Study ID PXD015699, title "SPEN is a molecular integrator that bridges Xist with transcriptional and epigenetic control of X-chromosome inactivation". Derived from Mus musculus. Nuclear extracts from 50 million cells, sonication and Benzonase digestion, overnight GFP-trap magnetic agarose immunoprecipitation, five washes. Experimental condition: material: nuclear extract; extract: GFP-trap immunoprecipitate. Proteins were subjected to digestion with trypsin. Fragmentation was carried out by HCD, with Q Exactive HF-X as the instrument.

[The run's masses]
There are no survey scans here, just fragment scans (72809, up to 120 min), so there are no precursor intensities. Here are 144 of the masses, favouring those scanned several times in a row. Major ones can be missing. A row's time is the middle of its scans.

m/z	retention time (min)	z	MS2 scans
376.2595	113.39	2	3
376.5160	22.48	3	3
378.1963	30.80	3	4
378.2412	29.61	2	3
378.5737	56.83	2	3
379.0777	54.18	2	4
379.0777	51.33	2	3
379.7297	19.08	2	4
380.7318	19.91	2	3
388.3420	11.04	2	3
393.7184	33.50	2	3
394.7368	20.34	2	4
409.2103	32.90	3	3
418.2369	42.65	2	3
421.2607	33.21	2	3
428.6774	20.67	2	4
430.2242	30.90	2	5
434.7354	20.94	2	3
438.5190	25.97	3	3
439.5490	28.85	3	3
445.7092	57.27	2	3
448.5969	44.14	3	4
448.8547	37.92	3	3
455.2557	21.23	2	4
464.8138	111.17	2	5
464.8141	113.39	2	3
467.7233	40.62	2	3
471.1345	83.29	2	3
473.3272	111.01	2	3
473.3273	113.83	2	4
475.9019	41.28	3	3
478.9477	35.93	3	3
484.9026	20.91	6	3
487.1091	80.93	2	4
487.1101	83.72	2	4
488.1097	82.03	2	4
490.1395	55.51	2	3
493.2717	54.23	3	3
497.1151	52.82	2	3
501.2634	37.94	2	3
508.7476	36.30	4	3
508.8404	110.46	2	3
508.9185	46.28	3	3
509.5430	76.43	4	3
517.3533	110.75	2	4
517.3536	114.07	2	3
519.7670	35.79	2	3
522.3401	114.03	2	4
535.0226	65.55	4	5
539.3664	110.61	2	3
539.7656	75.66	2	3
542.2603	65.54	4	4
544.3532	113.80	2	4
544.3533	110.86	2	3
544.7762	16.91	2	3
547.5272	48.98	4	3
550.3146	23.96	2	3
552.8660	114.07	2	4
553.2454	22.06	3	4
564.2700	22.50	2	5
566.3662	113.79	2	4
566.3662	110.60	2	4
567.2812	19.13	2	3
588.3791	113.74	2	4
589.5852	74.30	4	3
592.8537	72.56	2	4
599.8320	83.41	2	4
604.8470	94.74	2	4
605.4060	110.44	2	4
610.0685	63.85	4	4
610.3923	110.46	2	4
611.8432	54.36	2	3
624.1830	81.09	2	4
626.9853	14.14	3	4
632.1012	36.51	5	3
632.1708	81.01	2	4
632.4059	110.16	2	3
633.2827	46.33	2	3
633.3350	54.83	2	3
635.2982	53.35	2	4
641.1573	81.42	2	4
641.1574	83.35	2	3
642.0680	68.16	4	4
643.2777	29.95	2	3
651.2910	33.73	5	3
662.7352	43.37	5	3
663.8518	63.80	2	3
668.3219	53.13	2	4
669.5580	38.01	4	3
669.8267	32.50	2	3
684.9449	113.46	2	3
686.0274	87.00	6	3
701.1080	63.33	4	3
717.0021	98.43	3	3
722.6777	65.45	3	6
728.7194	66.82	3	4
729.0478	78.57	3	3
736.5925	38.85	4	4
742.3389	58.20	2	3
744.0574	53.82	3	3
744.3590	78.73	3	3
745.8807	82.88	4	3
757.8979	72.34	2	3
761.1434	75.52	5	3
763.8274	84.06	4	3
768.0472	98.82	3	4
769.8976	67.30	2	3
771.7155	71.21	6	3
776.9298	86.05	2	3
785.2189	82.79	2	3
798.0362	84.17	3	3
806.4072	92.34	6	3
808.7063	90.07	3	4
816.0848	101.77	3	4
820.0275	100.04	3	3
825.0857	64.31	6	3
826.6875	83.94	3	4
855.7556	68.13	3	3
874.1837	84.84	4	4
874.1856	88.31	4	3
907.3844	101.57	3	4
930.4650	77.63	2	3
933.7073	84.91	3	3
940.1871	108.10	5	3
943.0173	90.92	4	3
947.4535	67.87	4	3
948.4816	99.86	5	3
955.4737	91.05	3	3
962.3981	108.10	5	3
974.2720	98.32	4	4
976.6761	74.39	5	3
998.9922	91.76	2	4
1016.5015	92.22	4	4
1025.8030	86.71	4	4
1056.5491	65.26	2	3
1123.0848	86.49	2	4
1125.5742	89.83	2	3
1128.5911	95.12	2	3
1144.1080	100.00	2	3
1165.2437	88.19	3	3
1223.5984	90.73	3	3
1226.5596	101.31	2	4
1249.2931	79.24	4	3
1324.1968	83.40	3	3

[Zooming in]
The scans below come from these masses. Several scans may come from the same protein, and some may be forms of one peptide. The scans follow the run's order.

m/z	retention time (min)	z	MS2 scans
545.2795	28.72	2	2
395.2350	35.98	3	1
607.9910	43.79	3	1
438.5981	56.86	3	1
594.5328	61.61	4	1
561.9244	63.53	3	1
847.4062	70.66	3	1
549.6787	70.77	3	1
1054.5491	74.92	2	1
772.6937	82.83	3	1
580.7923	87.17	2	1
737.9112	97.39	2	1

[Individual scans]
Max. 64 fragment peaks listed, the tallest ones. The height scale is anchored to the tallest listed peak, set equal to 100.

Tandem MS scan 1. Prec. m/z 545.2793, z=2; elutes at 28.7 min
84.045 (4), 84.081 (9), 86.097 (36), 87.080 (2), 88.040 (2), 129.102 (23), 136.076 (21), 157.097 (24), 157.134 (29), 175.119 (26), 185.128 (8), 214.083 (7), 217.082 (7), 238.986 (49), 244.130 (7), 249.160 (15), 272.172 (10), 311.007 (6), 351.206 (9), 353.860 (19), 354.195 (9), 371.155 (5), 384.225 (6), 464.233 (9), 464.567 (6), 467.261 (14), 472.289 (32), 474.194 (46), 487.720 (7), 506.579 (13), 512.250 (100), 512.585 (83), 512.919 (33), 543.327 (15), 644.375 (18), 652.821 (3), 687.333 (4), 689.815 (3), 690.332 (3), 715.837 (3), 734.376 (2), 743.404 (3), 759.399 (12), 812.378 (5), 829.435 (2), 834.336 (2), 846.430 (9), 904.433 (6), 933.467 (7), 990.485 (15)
Fragment ions:
86.097 → imm. L/I
472.289 → y4
175.119 → y1
157.097 → b2
129.102 → a2
644.375 → y6
990.485 → y10
543.327 → y5
759.399 → y7
846.430 → y8
933.467 → y9
244.130 → b3
88.040 → imm. D
Best match: VGSSDTAPLSR
Certainty: 0.99
From: Chromodomain-helicase-DNA-binding protein 8 (Chd8, Q09XV5)

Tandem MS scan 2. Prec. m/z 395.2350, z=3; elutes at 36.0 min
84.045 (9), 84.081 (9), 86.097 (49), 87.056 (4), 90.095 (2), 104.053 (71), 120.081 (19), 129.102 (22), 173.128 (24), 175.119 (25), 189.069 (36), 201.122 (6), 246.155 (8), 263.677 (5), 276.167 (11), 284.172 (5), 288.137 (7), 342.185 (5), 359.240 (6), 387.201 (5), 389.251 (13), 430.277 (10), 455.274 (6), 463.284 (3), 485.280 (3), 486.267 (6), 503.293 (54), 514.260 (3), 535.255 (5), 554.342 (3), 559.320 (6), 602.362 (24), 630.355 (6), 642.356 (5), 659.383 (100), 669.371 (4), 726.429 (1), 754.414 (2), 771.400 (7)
Fragment ions:
86.097 → imm. L/I
175.119 → y1
430.277 → y4
84.045 → imm. E-18
246.155 → y2
559.320 → y5
359.240 → y3
630.355 → y6
455.274 → b4
342.185 → b3
87.056 → imm. N
554.342 → b5
754.414 → b7
726.429 → a7
Best match: ANRIVAEAIAR
Certainty: 0.99
From: Chromodomain-helicase-DNA-binding protein 8 (Chd8, Q09XV5)
Probable second peptide in the scan: MGVNLTR (2+, m/z 395.72): b2 189.069, y2 276.167, b3 288.137, y3 389.251, y4 503.293, y5 602.362, y6 659.383

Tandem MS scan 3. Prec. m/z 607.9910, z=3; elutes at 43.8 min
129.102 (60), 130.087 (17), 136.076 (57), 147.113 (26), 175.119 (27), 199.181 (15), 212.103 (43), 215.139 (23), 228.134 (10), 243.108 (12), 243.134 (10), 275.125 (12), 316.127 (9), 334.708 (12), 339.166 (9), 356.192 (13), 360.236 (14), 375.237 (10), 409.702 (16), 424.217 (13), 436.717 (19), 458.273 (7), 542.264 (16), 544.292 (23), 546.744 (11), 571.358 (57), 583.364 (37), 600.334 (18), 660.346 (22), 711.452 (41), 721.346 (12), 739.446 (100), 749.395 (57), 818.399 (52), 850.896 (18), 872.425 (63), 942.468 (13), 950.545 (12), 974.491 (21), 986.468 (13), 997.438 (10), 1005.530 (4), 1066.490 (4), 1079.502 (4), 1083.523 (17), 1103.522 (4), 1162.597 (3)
Fragment ions:
739.446 → b7
872.425 → y8
129.102 → y1-18
136.076 → imm. Y
571.358 → b5
212.103 → internal PN
711.452 → a7
147.113 → y1
215.139 → internal IT
660.346 → y6
436.717 → y8(2+)
1083.523 → y10
130.087 → y1-17
542.264 → y10(2+)
424.217 → y4
986.468 → y9
950.545 → b9
334.708 → b6(2+)
458.273 → b4
1066.490 → y10-17
Best match: SRITLPAPNPDHVGGYK
Certainty: 0.99
From: Electrogenic aspartate/glutamate antiporter SLC25A13, mitochondrial (Slc25a13, Q9QXX4)

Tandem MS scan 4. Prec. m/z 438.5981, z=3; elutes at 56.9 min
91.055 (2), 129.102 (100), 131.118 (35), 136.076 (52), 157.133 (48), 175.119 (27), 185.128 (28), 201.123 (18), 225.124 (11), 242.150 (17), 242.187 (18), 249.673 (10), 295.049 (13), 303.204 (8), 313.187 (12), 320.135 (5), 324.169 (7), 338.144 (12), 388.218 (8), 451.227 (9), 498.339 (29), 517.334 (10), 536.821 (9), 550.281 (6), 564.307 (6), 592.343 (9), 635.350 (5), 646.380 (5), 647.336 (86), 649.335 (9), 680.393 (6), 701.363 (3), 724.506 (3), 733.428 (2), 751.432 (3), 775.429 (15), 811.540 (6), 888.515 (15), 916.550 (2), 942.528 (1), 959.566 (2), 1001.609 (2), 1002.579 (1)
Fragment ions:
647.336 → y5
175.119 → y1
242.150 → b2
888.515 → y7
775.429 → y6
313.187 → b3
225.124 → b2-17
536.821 → y9(2+)
592.343 → y10-17(2+)
388.218 → y6(2+)
324.169 → y5(2+)
550.281 → y4
1001.609 → y8
Best match: LQAILKPMMLR
Certainty: 0.99
From: Chromodomain-helicase-DNA-binding protein 8 (Chd8, Q09XV5) (or a close relative)

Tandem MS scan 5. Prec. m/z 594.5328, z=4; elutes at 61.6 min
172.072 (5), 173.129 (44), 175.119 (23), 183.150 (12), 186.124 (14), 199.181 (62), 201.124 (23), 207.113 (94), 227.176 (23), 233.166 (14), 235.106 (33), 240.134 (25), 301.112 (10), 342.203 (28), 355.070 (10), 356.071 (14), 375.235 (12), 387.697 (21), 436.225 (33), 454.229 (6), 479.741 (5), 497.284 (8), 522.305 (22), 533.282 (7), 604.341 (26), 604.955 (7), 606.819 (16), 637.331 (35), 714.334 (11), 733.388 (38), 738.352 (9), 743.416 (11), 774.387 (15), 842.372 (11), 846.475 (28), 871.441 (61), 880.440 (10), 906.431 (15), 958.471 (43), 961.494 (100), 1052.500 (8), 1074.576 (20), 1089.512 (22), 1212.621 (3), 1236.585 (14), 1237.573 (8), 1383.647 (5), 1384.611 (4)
Fragment ions:
207.113 → a2
871.441 → y7
173.129 → internal SI-28
958.471 → y8
637.331 → y5
436.225 → y7(2+)
235.106 → b2
201.124 → internal SI
175.119 → y1
1089.512 → y9
522.305 → y4
387.697 → y6(2+)
906.431 → y15(2+)
774.387 → y6
1236.585 → y10
375.235 → y3
842.372 → y14(2+)
714.334 → y18(3+)
301.112 → internal NGE
172.072 → internal NG
479.741 → y8(2+)
1383.647 → y11
Best match: YASIEKNGEFFMSPHDFVTR
Certainty: 0.99
From: Electrogenic aspartate/glutamate antiporter SLC25A13, mitochondrial (Slc25a13, Q9QXX4)

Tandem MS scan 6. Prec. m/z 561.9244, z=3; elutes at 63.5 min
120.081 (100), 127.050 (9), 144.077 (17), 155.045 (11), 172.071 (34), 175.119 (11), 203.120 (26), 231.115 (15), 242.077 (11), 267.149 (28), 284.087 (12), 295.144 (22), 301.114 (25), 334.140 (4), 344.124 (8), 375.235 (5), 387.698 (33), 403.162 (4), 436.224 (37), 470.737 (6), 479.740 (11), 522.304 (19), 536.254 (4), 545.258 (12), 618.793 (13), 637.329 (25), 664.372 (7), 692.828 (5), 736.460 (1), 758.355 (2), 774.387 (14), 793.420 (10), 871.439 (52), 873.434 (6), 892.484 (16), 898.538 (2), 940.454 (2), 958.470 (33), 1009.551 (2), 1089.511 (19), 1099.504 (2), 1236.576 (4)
Compared with scan 5, this peptide measures about 691.35 Da lighter. Recurring here: scan 5's y6, y6(2+), y7, y7(2+), y8, y8(2+), y9 and y10.
Fragment ions:
120.081 → imm. F
871.439 → y7
436.224 → y7(2+)
172.071 → b2
958.470 → y8
387.698 → y6(2+)
267.149 → internal FF-28
301.114 → b3
637.329 → y5
295.144 → internal FF
1089.511 → y9
522.304 → y4
144.077 → a2
774.387 → y6
618.793 → y10(2+)
284.087 → b3-17
545.258 → y9(2+)
479.740 → y8(2+)
175.119 → y1
155.045 → b2-17
470.737 → y8-18(2+)
375.235 → y3
536.254 → y9-18(2+)
1236.576 → y10
334.140 → internal GEF
940.454 → y8-18
Best match: NGEFFMSPHDFVTR
Certainty: 0.99
From: Electrogenic aspartate/glutamate antiporter SLC25A13, mitochondrial (Slc25a13, Q9QXX4)

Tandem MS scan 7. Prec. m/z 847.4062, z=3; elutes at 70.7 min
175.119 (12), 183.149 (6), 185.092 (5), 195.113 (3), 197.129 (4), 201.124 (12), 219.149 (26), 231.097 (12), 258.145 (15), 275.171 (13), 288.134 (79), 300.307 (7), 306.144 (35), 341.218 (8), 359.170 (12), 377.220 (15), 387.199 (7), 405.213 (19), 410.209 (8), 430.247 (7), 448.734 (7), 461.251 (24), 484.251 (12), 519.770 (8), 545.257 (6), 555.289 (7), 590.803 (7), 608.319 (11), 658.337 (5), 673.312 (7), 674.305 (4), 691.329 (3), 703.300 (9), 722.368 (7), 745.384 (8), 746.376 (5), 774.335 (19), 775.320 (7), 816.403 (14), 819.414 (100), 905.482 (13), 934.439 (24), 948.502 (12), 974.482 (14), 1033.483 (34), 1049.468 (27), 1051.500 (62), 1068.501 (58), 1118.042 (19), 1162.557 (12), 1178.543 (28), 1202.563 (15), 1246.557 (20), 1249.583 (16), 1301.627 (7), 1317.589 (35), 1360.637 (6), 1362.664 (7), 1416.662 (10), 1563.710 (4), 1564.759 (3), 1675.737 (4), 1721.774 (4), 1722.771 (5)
Fragment ions:
819.414 → y6
288.134 → b3-18
1068.501 → y18(2+)
306.144 → b3
1178.543 → b11
1049.468 → y8
461.251 → y3
934.439 → y7
1118.042 → y19(2+)
405.213 → b4
1249.583 → y10
258.145 → y2-17
377.220 → a4
275.171 → y2
1162.557 → y9
201.124 → internal IS
359.170 → internal PNF
608.319 → y4
410.209 → y6(2+)
387.199 → b4-18
1362.664 → y11
673.312 → internal PNFWQ
722.368 → y5
1360.637 → b13-18
746.376 → b14(2+)
Best match: ASFVASENRTDISLDDPNFWQK
Certainty: 0.99
From: Chromodomain-helicase-DNA-binding protein 8 (Chd8, Q09XV5)

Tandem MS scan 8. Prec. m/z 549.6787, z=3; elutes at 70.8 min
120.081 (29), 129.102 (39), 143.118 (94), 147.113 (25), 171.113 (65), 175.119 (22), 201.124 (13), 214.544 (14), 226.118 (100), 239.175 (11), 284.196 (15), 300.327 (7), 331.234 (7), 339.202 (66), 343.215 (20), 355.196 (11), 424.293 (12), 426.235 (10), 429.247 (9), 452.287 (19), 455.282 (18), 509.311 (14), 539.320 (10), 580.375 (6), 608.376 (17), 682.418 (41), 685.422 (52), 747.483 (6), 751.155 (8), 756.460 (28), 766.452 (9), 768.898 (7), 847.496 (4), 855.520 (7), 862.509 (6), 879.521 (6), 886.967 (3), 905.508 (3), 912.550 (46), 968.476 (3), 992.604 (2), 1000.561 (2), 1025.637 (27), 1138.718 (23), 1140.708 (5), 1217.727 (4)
Fragment ions:
226.118 → internal PQ
143.118 → a2
339.202 → internal LPQ
171.113 → b2
685.422 → y6
912.550 → y9
682.418 → y13(2+)
129.102 → y1-18
756.460 → y7
1025.637 → y10
147.113 → y1
1138.718 → y11
343.215 → y6(2+)
452.287 → internal LLPQ
455.282 → y13(3+)
608.376 → internal PQLLGV
284.196 → b3
509.311 → b5
355.196 → internal PEK
539.320 → internal PEKAI
426.235 → internal APEK
331.234 → y3
Best match: GLLPQLLGVAPEKAIK
Certainty: 0.75
Competing matches: GLIPQLIGVAPEKAIK (0.25)
From: Electrogenic aspartate/glutamate antiporter SLC25A13, mitochondrial (Slc25a13, Q9QXX4) (or a close relative)

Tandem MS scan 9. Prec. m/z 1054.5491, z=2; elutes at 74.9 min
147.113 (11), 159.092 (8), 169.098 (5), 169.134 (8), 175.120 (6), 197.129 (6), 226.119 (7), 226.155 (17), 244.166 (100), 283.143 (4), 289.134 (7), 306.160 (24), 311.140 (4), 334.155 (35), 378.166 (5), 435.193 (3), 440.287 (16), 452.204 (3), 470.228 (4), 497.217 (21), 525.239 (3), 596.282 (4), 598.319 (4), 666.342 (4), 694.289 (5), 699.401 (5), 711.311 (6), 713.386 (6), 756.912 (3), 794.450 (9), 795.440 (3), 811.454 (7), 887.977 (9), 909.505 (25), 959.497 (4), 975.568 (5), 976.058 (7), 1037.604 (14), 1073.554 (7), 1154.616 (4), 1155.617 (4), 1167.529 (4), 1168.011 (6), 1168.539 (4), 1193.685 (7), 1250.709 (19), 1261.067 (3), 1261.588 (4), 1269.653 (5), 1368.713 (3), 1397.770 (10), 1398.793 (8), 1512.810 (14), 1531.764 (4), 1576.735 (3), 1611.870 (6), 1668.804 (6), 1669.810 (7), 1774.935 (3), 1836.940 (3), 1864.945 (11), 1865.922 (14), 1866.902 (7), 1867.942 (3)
Fragment ions:
244.166 → y2
334.155 → b2
909.505 → y9
306.160 → a2
497.217 → b3
1250.709 → y13
226.155 → y2-18
440.287 → y4
1037.604 → y10
1512.810 → y15
147.113 → y1
1864.945 → b17
1397.770 → y14
794.450 → y8-18
887.977 → y17(2+)
169.134 → internal PV-28
159.092 → imm. W
1669.810 → b15 isotope
1193.685 → y12
713.386 → y7
1668.804 → b15
197.129 → internal PV
711.311 → b5
1611.870 → y16
699.401 → y14(2+)
378.166 → internal YVD
596.282 → b4
283.143 → internal FY-28
470.228 → internal PVGSE
311.140 → internal FY
1774.935 → y17
756.912 → y15(2+)
1836.940 → a17
795.440 → y8-17
525.239 → internal FYVD
Best match: WFYVDFGGVKPVGSEPVPK
Certainty: 0.99
From: Electrogenic aspartate/glutamate antiporter SLC25A13, mitochondrial (Slc25a13, Q9QXX4)

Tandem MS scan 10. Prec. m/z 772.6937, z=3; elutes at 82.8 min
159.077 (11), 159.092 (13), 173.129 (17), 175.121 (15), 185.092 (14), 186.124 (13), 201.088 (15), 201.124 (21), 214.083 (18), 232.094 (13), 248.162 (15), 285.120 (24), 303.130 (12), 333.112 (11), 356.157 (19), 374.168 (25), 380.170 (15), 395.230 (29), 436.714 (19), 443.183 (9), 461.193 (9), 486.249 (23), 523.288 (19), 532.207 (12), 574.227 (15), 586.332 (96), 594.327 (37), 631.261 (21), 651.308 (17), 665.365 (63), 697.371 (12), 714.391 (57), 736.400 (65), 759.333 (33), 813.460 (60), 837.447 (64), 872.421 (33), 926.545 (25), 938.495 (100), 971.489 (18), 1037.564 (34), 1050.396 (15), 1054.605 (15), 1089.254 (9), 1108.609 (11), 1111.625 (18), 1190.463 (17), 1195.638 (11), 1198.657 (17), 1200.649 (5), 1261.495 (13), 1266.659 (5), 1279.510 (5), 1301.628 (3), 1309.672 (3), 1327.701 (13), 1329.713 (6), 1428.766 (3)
Fragment ions:
938.495 → y9
736.400 → y7
837.447 → y8
665.365 → y6
594.327 → y5
1037.564 → y10
395.230 → y3
374.168 → b5
285.120 → b4-18
201.124 → internal VT
523.288 → y4
356.157 → b5-18
214.083 → b3-18
173.129 → internal VT-28
1190.463 → b13-18
1050.396 → b11
248.162 → y2
574.227 → b7-18
201.088 → internal AE
1261.495 → b14-18
232.094 → b3
303.130 → b4
1195.638 → y12
159.077 → internal SA
1108.609 → y11
443.183 → b6-18
461.193 → b6
1266.659 → y13
1279.510 → b14
Best match: SGSAASMAEEEASAVTTAAAQFTK
Certainty: 0.99
From: Chromodomain-helicase-DNA-binding protein 8 (Chd8, Q09XV5)

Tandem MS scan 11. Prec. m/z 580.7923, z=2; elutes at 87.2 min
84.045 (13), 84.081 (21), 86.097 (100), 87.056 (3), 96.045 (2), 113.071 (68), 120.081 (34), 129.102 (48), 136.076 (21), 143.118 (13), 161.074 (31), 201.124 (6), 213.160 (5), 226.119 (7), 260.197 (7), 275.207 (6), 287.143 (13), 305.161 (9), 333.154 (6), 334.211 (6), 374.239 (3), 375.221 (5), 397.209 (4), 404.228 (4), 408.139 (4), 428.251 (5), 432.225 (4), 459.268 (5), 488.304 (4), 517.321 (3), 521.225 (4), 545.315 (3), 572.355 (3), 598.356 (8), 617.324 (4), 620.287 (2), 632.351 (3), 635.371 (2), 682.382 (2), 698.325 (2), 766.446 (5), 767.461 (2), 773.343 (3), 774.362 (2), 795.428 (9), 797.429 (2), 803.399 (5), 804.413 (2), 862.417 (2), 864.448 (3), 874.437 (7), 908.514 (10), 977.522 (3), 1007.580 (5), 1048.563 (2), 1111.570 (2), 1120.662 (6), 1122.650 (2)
Fragment ions:
86.097 → imm. L/I
129.102 → y1-18
84.081 → imm. K-17
84.045 → imm. Q-17
287.143 → b2
874.437 → y8
201.124 → y2-17
803.399 → y7
617.324 → y6
374.239 → y4
Best match: [Acetyl]-MLAWQDVGAK
Certainty: 0.90
From: NK1 transcription factor-related protein 2 (Nkx1-2, P42580)
Probable second peptide in the scan: GLKEGIPALDNFLDKL (3+, m/z 581.66): y2 260.197, y3 375.221, b4 428.251, y4 488.304, b6 598.356, y5 635.371, b8 766.446, y7 864.448, y8 977.522, y9 1048.563

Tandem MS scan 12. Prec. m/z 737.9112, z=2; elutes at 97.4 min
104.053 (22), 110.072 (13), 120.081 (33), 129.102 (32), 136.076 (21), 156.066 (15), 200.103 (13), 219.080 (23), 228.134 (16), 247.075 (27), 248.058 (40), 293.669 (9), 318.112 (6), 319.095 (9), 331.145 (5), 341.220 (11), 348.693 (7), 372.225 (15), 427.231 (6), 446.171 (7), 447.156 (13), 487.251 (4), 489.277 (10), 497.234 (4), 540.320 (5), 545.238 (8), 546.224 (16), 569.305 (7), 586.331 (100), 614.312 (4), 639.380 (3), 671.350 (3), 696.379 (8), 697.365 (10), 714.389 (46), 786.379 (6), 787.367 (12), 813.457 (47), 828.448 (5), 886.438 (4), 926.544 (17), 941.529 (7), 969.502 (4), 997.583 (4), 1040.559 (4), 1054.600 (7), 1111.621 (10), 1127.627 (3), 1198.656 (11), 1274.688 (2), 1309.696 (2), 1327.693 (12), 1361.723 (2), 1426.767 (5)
Fragment ions:
120.081 → imm. F
129.102 → y1-18
372.225 → y3
696.379 → y6-17
941.529 → y8
828.448 → y7
487.251 → y4
1127.627 → y10
1274.688 → y11
1361.723 → y12
Best match: ISFSVLDILDPQK
Certainty: 0.90
From: NK1 transcription factor-related protein 2 (Nkx1-2, P42580)

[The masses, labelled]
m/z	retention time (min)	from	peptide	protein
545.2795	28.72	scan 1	VGSSDTAPLSR	Chd8
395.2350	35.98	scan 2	ANRIVAEAIAR	Chd8
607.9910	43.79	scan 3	SRITLPAPNPDHVGGYK	Slc25a13
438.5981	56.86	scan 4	LQAILKPMMLR	Chd8 (or a close relative)
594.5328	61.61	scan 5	YASIEKNGEFFMSPHDFVTR	Slc25a13
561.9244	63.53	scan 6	NGEFFMSPHDFVTR	Slc25a13
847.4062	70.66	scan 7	ASFVASENRTDISLDDPNFWQK	Chd8
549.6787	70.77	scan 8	GLLPQLLGVAPEKAIK (I or L uncertain)	Slc25a13 (or a close relative)
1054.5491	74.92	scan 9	WFYVDFGGVKPVGSEPVPK	Slc25a13
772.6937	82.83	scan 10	SGSAASMAEEEASAVTTAAAQFTK	Chd8
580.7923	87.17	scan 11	[Acetyl]-MLAWQDVGAK	Nkx1-2
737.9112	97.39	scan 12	ISFSVLDILDPQK	Nkx1-2

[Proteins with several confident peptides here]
- Scans 1, 2, 4, 7 and 10: 5 peptides of Chromodomain-helicase-DNA-binding protein 8 (Chd8, Q09XV5). These scans cover residues 463-473, 1023-1033, 1357-1378, 2047-2057 and 2220-2243 of its 2582 residues. 1 of the peptides could also come from a close relative.
- Scans 3, 5, 6, 8 and 9: 5 peptides of Electrogenic aspartate/glutamate antiporter SLC25A13, mitochondrial (Slc25a13, Q9QXX4). These scans cover residues 24-43, 394-409 and 607-642 of its 676 residues. 1 of the peptides could also come from a close relative.
- Scans 11 and 12: 2 peptides of NK1 transcription factor-related protein 2 (Nkx1-2, P42580). These scans cover residues 1-10 and 18-30 of its 305 residues.